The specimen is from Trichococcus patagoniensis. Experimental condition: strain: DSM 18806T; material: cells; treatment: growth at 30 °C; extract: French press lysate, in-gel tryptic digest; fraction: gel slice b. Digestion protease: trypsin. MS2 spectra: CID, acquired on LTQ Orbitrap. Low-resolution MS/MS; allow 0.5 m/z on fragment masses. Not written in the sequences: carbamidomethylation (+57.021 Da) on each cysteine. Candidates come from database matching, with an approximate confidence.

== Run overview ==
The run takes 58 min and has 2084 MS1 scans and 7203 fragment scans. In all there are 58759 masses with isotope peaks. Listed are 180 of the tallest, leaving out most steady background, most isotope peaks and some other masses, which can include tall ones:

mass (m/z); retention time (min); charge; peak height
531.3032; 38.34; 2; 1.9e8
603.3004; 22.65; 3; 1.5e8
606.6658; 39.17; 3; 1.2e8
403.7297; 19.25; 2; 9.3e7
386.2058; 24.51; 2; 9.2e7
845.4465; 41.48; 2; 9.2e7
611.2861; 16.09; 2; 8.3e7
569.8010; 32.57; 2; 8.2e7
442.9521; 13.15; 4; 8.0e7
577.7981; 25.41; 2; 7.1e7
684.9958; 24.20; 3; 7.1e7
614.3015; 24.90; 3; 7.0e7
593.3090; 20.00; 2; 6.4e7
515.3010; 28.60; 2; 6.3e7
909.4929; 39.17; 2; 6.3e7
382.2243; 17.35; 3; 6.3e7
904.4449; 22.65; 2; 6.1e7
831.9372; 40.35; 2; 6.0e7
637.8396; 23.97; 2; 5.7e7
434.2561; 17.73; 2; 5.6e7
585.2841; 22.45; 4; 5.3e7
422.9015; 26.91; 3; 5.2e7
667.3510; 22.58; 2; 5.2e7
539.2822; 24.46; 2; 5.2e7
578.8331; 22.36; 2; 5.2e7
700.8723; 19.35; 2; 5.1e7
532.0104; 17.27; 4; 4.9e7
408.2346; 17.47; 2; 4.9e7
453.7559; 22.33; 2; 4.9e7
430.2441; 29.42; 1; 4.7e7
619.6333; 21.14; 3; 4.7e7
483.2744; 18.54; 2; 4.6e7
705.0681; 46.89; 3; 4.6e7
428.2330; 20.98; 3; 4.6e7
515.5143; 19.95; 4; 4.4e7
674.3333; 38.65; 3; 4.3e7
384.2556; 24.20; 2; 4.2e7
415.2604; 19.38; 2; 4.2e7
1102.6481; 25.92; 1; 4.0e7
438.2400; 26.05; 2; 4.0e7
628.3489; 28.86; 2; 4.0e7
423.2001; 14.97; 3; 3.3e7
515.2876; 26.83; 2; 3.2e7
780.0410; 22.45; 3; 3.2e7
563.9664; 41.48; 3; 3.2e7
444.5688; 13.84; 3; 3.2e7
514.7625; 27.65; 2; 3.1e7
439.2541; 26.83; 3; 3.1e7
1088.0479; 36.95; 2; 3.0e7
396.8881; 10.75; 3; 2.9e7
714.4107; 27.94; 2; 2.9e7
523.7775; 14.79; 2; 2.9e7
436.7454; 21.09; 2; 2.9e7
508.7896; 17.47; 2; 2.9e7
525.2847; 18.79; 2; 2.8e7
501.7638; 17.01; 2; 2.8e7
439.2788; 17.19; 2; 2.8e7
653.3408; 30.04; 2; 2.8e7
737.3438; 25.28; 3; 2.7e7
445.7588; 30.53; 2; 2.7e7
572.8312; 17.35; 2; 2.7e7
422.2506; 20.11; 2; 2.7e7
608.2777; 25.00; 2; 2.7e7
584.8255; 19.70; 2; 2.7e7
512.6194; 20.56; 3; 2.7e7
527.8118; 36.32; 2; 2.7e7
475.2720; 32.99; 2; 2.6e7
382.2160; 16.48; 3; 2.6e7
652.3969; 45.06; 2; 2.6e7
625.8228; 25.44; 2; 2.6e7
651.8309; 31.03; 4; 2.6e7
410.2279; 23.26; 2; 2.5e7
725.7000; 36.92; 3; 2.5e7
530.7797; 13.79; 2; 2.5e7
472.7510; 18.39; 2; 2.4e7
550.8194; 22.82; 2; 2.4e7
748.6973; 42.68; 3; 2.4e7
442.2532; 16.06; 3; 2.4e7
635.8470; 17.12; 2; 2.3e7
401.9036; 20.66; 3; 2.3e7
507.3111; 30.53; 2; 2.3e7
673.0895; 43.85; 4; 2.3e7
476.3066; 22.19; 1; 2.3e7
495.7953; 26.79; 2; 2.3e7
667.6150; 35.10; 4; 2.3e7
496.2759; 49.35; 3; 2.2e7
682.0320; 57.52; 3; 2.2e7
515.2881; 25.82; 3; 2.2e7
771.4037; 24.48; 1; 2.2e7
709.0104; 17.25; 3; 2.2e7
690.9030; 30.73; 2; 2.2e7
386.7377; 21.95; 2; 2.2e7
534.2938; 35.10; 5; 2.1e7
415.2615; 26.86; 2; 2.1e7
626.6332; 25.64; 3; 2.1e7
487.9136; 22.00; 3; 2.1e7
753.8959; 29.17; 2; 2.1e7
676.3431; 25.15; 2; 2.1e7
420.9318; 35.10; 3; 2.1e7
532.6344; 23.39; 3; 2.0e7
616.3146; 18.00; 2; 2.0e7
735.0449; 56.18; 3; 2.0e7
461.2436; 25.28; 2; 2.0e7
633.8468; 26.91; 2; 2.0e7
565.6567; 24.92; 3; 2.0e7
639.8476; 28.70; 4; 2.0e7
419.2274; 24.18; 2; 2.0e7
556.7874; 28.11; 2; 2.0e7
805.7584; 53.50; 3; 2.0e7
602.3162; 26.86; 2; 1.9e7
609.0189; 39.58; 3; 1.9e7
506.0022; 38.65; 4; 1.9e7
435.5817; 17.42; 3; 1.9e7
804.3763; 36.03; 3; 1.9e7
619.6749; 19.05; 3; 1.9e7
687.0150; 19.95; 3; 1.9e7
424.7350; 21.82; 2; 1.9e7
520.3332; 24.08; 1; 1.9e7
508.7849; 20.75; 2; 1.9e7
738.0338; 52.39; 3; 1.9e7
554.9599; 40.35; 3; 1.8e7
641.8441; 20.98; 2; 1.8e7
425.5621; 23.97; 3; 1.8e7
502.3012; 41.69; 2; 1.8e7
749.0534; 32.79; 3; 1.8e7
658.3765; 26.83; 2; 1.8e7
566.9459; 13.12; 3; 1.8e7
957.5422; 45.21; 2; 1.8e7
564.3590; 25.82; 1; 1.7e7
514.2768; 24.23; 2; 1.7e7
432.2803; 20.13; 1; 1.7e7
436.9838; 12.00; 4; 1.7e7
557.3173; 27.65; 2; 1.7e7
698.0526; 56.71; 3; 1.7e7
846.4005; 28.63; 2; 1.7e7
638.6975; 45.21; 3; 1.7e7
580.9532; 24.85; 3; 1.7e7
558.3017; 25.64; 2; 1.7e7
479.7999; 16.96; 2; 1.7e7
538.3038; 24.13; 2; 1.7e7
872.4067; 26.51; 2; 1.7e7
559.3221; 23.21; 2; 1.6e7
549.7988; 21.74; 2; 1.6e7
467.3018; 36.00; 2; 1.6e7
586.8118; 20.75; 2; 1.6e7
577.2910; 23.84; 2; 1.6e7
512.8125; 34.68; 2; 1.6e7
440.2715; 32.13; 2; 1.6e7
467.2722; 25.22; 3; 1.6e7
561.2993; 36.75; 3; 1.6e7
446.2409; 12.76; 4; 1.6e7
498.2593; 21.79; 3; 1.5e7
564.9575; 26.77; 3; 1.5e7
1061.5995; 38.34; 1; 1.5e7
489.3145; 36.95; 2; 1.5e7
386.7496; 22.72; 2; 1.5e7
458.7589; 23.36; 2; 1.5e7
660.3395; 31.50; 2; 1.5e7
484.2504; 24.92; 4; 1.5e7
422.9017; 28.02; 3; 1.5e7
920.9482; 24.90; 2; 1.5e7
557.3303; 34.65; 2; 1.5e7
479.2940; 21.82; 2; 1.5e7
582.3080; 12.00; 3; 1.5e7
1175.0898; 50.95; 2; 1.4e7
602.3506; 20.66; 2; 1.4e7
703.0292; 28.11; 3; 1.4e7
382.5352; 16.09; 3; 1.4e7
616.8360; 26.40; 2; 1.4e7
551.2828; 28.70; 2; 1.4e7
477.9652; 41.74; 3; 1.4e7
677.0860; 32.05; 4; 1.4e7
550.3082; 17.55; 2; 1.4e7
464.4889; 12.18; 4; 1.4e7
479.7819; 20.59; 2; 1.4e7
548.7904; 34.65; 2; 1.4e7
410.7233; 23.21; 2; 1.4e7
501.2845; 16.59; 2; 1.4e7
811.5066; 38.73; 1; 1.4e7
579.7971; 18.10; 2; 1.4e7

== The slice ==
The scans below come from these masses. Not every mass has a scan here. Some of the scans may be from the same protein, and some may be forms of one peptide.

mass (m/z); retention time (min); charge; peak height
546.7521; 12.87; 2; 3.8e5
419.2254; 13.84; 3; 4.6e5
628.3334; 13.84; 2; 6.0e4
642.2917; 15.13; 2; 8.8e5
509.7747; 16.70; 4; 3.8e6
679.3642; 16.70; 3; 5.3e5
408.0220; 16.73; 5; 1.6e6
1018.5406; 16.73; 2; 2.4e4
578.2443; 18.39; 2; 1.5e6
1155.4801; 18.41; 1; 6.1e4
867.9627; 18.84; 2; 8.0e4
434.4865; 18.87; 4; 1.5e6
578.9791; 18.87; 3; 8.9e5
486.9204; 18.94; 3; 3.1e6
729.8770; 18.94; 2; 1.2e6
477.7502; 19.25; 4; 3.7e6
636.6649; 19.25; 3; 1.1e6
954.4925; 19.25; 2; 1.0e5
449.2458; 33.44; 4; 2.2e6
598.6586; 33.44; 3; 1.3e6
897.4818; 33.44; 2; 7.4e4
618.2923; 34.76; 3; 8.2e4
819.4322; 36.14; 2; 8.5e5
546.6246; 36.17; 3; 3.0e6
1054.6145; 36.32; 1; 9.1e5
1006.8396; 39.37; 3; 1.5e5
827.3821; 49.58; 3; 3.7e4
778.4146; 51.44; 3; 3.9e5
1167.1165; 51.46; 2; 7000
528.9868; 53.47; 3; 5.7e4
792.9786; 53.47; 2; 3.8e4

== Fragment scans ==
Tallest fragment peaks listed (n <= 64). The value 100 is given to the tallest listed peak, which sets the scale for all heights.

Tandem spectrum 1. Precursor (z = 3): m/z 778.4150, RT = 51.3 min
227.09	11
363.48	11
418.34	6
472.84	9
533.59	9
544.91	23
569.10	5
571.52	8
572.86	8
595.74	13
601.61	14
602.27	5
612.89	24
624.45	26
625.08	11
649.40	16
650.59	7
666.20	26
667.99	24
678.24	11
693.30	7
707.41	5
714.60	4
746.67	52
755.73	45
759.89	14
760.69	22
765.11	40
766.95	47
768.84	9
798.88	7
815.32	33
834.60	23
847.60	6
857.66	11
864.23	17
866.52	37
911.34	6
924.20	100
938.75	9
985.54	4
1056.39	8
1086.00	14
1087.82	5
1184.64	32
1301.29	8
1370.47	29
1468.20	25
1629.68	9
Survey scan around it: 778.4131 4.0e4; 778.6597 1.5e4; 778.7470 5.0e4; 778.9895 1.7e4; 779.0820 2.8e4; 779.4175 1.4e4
Match: LTDAATLEEDKLFATLDPLTR
Chance of being right: 0.90
Source protein: GTPase HflX (hflX, A0A2T5IKH8)
Fragment annotation: 472.84 b9++ | 759.89 y13++ or b14++ | 815.32 y7 or b8 | 866.52 b16++ | 924.20 b17++ | 1629.68 y14-H2O

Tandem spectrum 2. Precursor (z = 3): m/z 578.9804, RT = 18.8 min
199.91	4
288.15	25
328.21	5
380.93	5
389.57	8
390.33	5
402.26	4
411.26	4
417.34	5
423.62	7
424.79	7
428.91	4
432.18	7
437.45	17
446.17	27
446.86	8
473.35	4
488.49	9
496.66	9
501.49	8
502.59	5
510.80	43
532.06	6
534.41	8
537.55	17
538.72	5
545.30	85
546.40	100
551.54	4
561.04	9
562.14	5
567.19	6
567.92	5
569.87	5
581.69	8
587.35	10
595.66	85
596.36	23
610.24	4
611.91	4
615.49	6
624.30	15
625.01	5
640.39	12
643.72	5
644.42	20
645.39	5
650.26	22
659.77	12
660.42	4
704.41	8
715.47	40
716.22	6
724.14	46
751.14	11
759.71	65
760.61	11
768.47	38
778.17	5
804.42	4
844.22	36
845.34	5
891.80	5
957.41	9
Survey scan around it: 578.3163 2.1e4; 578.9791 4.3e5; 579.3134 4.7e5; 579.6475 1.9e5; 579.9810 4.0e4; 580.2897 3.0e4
Match: AKQQGHQIEAVGAELR
Chance of being right: 0.99
Source protein: Ketol-acid reductoisomerase (NADP(+)) (ilvC, A0A2T5IKW6)
Fragment annotation: 288.15 y2 | 328.21 b3 | 389.57 b7++ | 417.34 y3 | 437.45 b8-H2O++ | 446.17 b8++ | 488.49 y4 | 510.80 b9++ | 537.55 b10-H2O++ | 545.30 y5 | 546.40 b10++ | 595.66 b11++ | 611.91 y11++ | 624.30 b12++ | 640.39 y12++ | 644.42 y6 | 645.39 y6 M+1 | 650.26 b6 | 659.77 b13++ | 704.41 y13++ | 715.47 y7 | 724.14 b14++ | 768.47 y14++ | 844.22 y8 | 845.34 y8 M+1 | 957.41 y9

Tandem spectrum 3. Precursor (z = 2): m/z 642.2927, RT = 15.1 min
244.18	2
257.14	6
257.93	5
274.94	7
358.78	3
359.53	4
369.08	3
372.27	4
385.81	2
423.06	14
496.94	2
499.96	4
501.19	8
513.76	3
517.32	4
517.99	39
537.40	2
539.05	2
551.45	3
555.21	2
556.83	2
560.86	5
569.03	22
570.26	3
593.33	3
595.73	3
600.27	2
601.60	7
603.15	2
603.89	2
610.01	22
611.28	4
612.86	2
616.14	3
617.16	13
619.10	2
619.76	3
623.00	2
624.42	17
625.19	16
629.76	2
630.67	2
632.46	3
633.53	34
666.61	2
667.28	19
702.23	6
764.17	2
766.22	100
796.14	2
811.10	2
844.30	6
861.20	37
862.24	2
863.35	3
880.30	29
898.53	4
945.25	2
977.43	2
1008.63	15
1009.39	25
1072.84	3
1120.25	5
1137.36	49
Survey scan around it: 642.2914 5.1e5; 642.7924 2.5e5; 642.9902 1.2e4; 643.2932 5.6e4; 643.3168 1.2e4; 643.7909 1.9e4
Match: KM(+15.99)M(+15.99)PFVNEQQ
Chance of being right: 0.99
Source protein: Ketol-acid reductoisomerase (NADP(+)) (ilvC, A0A2T5IKW6)
Fragment annotation: 274.94 y2 | 423.06 b3 | 517.99 y4 | 569.03 b9++ or y9-H2O++ | 617.16 y5 | 633.53 prec-H2O++ | 667.28 b5 | 764.17 y6 | 766.22 b6 | 844.30 y7-NH3 | 861.20 y7 | 863.35 b7-NH3 | 880.30 b7 | 1009.39 b8 | 1137.36 b9

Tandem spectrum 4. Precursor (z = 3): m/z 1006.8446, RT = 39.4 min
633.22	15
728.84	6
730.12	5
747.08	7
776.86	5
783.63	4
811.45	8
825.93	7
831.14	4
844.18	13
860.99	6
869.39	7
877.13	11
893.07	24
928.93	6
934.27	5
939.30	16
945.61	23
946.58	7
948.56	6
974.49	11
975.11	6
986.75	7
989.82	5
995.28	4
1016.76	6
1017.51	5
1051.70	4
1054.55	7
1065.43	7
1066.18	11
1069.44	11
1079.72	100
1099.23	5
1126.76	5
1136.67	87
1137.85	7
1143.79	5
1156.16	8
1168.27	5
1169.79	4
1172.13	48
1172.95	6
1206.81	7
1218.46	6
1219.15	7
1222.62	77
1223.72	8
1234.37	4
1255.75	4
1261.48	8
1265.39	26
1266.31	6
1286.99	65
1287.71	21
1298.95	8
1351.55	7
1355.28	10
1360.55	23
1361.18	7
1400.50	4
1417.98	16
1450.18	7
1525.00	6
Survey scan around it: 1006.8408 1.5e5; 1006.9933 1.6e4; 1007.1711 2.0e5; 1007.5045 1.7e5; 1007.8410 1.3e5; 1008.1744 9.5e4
Match: IANFETANPLYYRAEPVGCTNTILYK
Chance of being right: 0.99
Source protein: Probable manganese-dependent inorganic pyrophosphatase (ppaC, A0A2T5IKW1)
Fragment annotation: 633.22 y11++ | 811.45 y14++ | 893.07 y15++ | 945.61 y24+++ | 974.49 y16++ | 1054.55 b10-NH3 | 1069.44 y9 | 1079.72 y18++ | 1136.67 y19++ | 1172.13 y20++ | 1222.62 y21++ | 1265.39 y11 | 1266.31 y11 M+1 | 1286.99 y22++ | 1298.95 b23++ | 1355.28 b24++ | 1360.55 y23++ | 1417.98 y24++

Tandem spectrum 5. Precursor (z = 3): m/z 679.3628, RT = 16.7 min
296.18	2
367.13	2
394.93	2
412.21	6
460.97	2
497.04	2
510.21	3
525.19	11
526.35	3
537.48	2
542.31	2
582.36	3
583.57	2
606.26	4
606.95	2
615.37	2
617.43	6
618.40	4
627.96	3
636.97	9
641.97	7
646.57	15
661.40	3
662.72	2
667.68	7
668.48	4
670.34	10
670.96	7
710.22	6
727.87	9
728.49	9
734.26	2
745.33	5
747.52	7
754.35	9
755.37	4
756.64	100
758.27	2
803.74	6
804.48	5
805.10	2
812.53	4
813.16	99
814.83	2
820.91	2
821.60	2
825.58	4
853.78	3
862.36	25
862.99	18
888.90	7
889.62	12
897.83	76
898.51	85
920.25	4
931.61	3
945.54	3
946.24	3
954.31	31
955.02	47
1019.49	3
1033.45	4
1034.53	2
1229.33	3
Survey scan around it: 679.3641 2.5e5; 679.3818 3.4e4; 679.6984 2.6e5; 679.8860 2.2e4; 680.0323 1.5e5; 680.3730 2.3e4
Match: KIAVIGYGSQGHAHSQNLR
Chance of being right: 0.99
Source protein: Ketol-acid reductoisomerase (NADP(+)) (ilvC, A0A2T5IKW6)
Fragment annotation: 412.21 b4 | 510.21 y9++ | 525.19 b5 | 526.35 b5 M+1 | 582.36 b6 | 606.26 b12++ | 617.43 y5 | 636.97 y18+++ | 641.97 b13++ | 646.57 y12++ | 727.87 y13++ | 745.33 b7 | 754.35 y6 | 755.37 y6 M+1 | 756.64 y14++ | 813.16 y15++ | 825.58 y7 | 862.36 y16++ | 889.62 b9 | 897.83 y17++ | 931.61 b18++ | 954.31 y18++ | 1019.49 y9

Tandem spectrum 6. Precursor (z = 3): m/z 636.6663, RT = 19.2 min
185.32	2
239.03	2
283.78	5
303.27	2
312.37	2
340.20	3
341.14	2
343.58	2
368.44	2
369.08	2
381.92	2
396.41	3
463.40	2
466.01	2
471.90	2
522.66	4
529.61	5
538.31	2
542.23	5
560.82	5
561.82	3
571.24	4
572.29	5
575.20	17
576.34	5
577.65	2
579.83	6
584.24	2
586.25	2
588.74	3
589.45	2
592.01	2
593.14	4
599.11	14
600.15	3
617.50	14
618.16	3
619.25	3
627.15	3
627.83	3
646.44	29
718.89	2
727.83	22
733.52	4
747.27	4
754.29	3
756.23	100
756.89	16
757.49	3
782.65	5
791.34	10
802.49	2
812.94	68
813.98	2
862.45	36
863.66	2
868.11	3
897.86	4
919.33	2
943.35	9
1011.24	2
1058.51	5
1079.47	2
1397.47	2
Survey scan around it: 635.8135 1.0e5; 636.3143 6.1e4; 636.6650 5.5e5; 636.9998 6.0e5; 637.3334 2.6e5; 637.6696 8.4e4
Against scan 5, this peptide measures about 128.09 Da lighter. The peaks in common include scan 5's y13++, y14++, y15++ and y16++.
Match: IAVIGYGSQGHAHSQNLR
Chance of being right: 0.99
Source protein: Ketol-acid reductoisomerase (NADP(+)) (ilvC, A0A2T5IKW6)
Fragment annotation: 185.32 b2 | 599.11 y17+++ | 617.50 y5 or b6 | 618.16 y11++ | 646.44 y12++ or b13++ | 727.83 y13++ | 733.52 a8 | 756.23 y14++ | 812.94 y15++ | 862.45 y16++

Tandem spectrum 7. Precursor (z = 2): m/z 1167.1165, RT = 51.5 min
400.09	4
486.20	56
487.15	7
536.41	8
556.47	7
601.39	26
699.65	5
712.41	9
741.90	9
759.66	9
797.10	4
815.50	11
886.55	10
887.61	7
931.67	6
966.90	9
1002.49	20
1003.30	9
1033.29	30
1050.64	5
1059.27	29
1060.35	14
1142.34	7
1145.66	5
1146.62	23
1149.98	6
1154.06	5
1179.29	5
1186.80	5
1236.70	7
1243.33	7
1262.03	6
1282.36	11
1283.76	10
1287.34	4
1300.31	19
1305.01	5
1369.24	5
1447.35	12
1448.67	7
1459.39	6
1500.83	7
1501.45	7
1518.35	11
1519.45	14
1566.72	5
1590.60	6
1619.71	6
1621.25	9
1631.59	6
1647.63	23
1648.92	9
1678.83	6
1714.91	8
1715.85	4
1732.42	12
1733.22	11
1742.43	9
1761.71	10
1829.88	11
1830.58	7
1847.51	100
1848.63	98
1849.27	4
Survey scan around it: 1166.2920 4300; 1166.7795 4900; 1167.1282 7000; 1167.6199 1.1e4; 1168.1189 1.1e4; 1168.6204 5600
Match: LTDAATLEEDKLFATLDPLTR
Chance of being right: 0.99
Source protein: GTPase HflX (hflX, A0A2T5IKH8)
Fragment annotation: 486.20 y4 | 487.15 y4 M+1 | 601.39 y5 | 759.66 y13++ or b14++ | 886.55 y8 | 966.90 y17++ | 1002.49 y18++ | 1033.29 y9 | 1059.27 b10 | 1060.35 b10 M+1 | 1146.62 y10 | 1282.36 b12-H2O | 1300.31 b12 | 1447.35 b13 | 1518.35 b14 or y13 | 1619.71 b15 | 1647.63 y14 | 1829.88 b17-H2O | 1830.58 b17-NH3 | 1847.51 b17 | 1848.63 b17 M+1

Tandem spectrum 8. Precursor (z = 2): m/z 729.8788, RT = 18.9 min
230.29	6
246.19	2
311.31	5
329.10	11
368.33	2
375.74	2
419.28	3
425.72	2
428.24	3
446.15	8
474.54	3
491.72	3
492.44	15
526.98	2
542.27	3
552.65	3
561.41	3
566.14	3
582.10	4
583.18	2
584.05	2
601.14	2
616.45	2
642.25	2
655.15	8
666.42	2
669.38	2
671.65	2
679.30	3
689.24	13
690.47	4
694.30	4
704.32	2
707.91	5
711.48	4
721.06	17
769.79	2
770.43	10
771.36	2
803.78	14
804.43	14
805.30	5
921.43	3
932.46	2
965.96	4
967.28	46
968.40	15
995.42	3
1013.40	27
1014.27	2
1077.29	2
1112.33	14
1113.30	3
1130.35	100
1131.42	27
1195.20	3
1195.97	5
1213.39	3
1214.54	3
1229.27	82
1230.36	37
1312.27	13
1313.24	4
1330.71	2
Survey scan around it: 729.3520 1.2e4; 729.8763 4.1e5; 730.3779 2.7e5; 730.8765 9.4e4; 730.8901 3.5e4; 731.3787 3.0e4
Match: TKVYYDQDVTVK
Chance of being right: 0.99
Source protein: Ketol-acid reductoisomerase (NADP(+)) (ilvC, A0A2T5IKW6)
Fragment annotation: 246.19 y2 | 329.10 b3 | 428.24 y4-H2O | 446.15 y4 | 492.44 b4 | 655.15 b5 | 679.30 y11++ | 689.24 y6 | 721.06 prec-H2O++ | 770.43 b6 | 771.36 b6 M+1 | 804.43 y7 | 805.30 y7 M+1 | 967.28 y8 | 968.40 y8 M+1 | 995.42 b8-H2O | 1013.40 b8 | 1014.27 b8 M+1 | 1112.33 b9 | 1130.35 y9 | 1131.42 y9 M+1 | 1213.39 b10 | 1214.54 b10 M+1 | 1229.27 y10 | 1230.36 y10 M+1 | 1312.27 b11 | 1313.24 b11 M+1

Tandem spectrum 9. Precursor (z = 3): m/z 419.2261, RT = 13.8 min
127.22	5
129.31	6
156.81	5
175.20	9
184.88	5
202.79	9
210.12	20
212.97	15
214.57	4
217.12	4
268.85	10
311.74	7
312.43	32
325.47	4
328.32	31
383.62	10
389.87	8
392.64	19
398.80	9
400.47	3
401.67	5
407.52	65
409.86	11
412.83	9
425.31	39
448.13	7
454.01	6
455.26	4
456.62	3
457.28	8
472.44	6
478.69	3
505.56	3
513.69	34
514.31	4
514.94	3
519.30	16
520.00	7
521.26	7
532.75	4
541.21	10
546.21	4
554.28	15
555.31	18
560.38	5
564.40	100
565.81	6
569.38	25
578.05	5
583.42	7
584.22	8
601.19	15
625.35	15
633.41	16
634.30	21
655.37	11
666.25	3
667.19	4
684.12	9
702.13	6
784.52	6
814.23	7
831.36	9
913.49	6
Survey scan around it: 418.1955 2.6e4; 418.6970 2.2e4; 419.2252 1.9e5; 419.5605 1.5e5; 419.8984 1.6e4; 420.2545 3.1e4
Match: KTLEETELHR
Chance of being right: 0.99
Source protein: GTPase HflX (hflX, A0A2T5IKH8)
Fragment annotation: 175.20 y1 | 312.43 y2 | 328.32 y5++ | 392.64 y6++ | 407.52 b7-H2O++ | 425.31 y3 | 457.28 y7++ | 472.44 b4 | 513.69 y8++ | 541.21 b9++ | 554.28 y4 | 555.31 y9-H2O++ | 564.40 y9++ | 655.37 y5 | 784.52 y6 | 831.36 b7 | 913.49 y7

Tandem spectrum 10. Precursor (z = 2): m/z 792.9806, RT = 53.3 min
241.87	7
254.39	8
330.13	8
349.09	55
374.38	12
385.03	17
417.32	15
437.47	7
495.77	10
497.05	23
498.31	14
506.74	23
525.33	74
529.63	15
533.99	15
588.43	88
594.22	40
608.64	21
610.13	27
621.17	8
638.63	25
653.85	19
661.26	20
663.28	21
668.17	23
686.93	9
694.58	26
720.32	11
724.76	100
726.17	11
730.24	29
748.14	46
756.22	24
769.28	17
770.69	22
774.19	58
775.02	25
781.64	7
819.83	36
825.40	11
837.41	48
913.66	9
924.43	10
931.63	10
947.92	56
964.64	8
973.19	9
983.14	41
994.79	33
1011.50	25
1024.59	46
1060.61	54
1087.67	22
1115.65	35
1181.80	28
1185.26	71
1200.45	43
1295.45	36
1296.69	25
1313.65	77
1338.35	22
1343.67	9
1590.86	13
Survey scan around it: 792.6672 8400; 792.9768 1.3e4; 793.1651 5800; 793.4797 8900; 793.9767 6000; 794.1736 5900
Match: LQVALAQLSYLLPR
Chance of being right: 0.99
Source protein: GTPase HflX (hflX, A0A2T5IKH8)
Fragment annotation: 241.87 b2 | 385.03 y3 | 498.31 y4 | 525.33 b5 | 661.26 y5 | 730.24 y6-H2O | 748.14 y6 | 837.41 b8 | 924.43 b9 | 1060.61 y9 | 1087.67 b10 | 1200.45 b11 | 1313.65 b12 | 1343.67 y12

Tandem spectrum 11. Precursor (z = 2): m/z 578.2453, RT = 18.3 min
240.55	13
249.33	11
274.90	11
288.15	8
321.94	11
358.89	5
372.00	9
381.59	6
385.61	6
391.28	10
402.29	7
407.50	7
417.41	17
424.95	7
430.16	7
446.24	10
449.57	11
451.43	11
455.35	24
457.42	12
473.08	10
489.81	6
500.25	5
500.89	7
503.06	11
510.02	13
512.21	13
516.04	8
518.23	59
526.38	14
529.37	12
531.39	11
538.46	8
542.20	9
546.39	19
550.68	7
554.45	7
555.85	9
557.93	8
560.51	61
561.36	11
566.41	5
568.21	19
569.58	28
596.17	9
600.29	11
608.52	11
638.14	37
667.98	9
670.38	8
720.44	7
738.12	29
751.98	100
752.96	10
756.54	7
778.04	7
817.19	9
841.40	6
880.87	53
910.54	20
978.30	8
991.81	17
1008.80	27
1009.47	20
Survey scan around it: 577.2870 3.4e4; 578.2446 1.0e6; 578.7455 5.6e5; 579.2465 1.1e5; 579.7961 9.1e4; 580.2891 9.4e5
Compared with scan 3, this peptide measures about 128.09 Da lighter. Recurring here: that scan's y2 and y4. Shifted by that mass: that scan's b6 to 638.14 (b5 here), b7 to 751.98 (b6 here), b9 to 1009.47 (b8 here).
Match: M(+15.99)M(+15.99)PFVNEQQ
Chance of being right: 0.90
Source protein: Ketol-acid reductoisomerase (NADP(+)) (ilvC, A0A2T5IKW6)
Fragment annotation: 274.90 y2 | 500.25 y4-H2O | 518.23 y4 | 600.29 y5-NH3 | 638.14 b5 | 751.98 b6 | 752.96 b6 M+1 | 1009.47 b8

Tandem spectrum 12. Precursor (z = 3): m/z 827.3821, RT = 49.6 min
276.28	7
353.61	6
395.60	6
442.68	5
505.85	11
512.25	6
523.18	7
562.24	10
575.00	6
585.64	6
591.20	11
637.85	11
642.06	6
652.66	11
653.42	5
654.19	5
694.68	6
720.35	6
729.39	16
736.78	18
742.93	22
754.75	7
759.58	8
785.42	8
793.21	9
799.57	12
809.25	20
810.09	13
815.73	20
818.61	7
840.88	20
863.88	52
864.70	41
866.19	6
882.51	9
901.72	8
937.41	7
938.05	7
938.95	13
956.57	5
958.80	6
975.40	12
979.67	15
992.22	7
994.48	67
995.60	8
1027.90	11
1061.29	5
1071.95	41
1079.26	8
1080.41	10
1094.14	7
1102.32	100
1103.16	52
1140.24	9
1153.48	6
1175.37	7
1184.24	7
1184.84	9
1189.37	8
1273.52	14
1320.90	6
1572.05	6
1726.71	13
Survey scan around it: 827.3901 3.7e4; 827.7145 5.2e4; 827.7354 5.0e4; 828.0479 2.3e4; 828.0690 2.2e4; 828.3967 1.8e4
Match: MQQETFVESIEYIEETNAYR
Chance of being right: 0.90
Source protein: GTPase HflX (hflX, A0A2T5IKH8)
Fragment annotation: 523.18 y4 | 652.66 b11-H2O++ | 809.25 y13++ | 882.51 y7 | 975.40 b8-H2O | 979.67 b16++ | 1027.90 b17-H2O++ or b17-NH3++ | 1071.95 b18++ | 1080.41 b9 | 1153.48 b19++

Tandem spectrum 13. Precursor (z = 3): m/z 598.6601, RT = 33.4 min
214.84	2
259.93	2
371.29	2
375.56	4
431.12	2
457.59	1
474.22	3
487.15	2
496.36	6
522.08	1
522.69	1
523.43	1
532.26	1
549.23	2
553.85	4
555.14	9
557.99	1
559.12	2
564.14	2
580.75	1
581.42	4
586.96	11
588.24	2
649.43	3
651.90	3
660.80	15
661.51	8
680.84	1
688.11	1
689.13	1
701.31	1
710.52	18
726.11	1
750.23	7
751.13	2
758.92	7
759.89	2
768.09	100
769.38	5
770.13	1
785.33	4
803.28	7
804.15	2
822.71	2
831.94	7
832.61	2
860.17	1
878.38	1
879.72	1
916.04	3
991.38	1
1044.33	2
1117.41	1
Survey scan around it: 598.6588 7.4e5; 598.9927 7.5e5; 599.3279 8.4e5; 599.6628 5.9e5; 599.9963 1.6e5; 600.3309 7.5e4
Match: MKDVLTDIQTGAFAKR
Chance of being right: 0.99
Source protein: Ketol-acid reductoisomerase (NADP(+)) (ilvC, A0A2T5IKW6)
Fragment annotation: 259.93 b2 | 375.56 y7++ | 474.22 b4 | 487.15 y9-H2O++ | 496.36 y9++ | 553.85 y10++ | 555.14 y15+++ | 586.96 b5 | 649.43 y6 | 651.90 y12-H2O++ | 660.80 y12++ | 710.52 y13++ | 750.23 y7 | 751.13 y7 M+1 | 758.92 y14-H2O++ | 768.09 y14++ | 785.33 b7-H2O | 803.28 b7 | 804.15 b7 M+1 | 831.94 y15++

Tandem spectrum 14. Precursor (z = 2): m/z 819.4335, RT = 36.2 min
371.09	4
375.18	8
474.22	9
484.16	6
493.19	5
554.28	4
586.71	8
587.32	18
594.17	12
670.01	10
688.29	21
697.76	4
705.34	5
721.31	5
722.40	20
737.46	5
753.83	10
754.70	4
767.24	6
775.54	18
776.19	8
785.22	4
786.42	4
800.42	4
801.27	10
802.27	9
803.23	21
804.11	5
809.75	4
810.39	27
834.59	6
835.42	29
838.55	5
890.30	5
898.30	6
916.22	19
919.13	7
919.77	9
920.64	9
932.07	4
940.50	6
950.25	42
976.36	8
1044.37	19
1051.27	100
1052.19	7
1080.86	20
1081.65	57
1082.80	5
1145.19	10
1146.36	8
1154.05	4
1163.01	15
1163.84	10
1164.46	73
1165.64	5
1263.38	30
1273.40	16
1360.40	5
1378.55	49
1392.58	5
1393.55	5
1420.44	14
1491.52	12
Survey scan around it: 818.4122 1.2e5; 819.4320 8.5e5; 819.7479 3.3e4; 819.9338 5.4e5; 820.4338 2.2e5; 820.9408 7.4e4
Against scan 13, the neutral mass is about 156.11 Da lighter. The peaks in common include scan 13's b4, b5 and b7. Shifted by that mass, divided by the ion's charge: that scan's y6 to 493.19 (y5 here), y7 to 594.17 (y6 here), y15++ to 753.83 (y14++ here).
Match: MKDVLTDIQTGAFAK
Chance of being right: 0.99
Source protein: Ketol-acid reductoisomerase (NADP(+)) (ilvC, A0A2T5IKW6)
Fragment annotation: 375.18 b3 | 474.22 b4 | 493.19 y5 | 587.32 b5 | 594.17 y6 | 670.01 b6-H2O | 688.29 b6 | 705.34 y7-NH3 | 722.40 y7 | 753.83 y14++ | 785.22 b7-H2O | 803.23 b7 | 804.11 b7 M+1 | 810.39 prec-H2O++ | 835.42 y8 | 898.30 b8-H2O | 916.22 b8 | 950.25 y9 | 1044.37 b9 | 1051.27 y10 | 1052.19 y10 M+1 | 1145.19 b10 | 1146.36 b10 M+1 | 1164.46 y11 | 1165.64 y11 M+1 | 1263.38 y12 | 1273.40 b12 | 1378.55 y13 | 1392.58 a13 | 1420.44 b13 | 1491.52 b14

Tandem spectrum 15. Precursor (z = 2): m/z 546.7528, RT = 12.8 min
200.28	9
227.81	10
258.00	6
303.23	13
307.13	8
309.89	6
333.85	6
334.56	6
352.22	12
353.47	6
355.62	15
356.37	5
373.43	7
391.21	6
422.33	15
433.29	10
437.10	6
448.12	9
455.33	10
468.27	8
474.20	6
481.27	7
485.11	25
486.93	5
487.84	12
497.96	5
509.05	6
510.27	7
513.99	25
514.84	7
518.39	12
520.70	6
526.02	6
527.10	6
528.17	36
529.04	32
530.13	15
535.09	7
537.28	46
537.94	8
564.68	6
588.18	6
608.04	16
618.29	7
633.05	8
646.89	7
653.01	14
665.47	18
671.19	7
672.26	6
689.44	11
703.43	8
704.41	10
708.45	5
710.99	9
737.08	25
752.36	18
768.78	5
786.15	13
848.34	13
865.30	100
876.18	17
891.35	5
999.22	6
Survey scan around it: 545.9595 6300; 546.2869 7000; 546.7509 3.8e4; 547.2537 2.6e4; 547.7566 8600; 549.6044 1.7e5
Match: NIQESVDCK
Chance of being right: 0.95
Source protein: GTPase HflX (hflX, A0A2T5IKH8)
Fragment annotation: 227.81 b2 | 307.13 y2 | 433.29 y7++ | 485.11 b4 | 537.28 prec-H2O++ | 608.04 y5 | 653.01 b6-H2O | 671.19 b6 | 737.08 y6 | 786.15 b7 | 865.30 y7

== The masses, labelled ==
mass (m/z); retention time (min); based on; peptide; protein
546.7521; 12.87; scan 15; NIQESVDCK; hflX
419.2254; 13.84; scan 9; KTLEETELHR; hflX
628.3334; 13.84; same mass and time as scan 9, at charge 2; KTLEETELHR; hflX
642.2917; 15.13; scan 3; KM(+15.99)M(+15.99)PFVNEQQ; ilvC
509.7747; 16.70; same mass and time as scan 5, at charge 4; KIAVIGYGSQGHAHSQNLR; ilvC
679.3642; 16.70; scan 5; KIAVIGYGSQGHAHSQNLR; ilvC
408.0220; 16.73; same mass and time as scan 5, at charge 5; KIAVIGYGSQGHAHSQNLR; ilvC
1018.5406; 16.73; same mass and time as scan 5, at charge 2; KIAVIGYGSQGHAHSQNLR; ilvC
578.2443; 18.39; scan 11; M(+15.99)M(+15.99)PFVNEQQ; ilvC
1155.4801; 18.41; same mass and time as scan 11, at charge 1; M(+15.99)M(+15.99)PFVNEQQ; ilvC
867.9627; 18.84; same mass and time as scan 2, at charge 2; AKQQGHQIEAVGAELR; ilvC
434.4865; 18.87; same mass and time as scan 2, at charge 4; AKQQGHQIEAVGAELR; ilvC
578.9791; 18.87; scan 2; AKQQGHQIEAVGAELR; ilvC
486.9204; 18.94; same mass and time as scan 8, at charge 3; TKVYYDQDVTVK; ilvC
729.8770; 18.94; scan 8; TKVYYDQDVTVK; ilvC
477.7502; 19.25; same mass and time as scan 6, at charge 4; IAVIGYGSQGHAHSQNLR; ilvC
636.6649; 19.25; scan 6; IAVIGYGSQGHAHSQNLR; ilvC
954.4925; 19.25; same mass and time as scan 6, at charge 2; IAVIGYGSQGHAHSQNLR; ilvC
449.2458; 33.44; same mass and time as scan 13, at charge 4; MKDVLTDIQTGAFAKR; ilvC
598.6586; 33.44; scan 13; MKDVLTDIQTGAFAKR; ilvC
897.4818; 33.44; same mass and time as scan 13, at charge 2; MKDVLTDIQTGAFAKR; ilvC
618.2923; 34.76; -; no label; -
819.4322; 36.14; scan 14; MKDVLTDIQTGAFAK; ilvC
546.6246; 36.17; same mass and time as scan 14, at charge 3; MKDVLTDIQTGAFAK; ilvC
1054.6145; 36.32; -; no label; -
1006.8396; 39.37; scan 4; IANFETANPLYYRAEPVGCTNTILYK; ppaC
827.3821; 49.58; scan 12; MQQETFVESIEYIEETNAYR; hflX
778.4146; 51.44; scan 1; LTDAATLEEDKLFATLDPLTR; hflX
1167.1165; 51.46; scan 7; LTDAATLEEDKLFATLDPLTR; hflX
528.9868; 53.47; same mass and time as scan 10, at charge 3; LQVALAQLSYLLPR; hflX
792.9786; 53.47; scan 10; LQVALAQLSYLLPR; hflX

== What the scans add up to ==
- Scans 1, 7, 9, 10, 12 and 15: 5 peptides of GTPase HflX (hflX, A0A2T5IKH8). These scans cover residues 90-98, 121-134, 175-184, 216-236 and 378-397 of its 419 residues.
- Scans 2, 3, 5, 6, 8, 11, 13 and 14: 8 peptides of Ketol-acid reductoisomerase (NADP(+)) (ilvC, A0A2T5IKW6). These scans cover residues 2-13, 19-37, 274-289 and 306-331 of its 331 residues.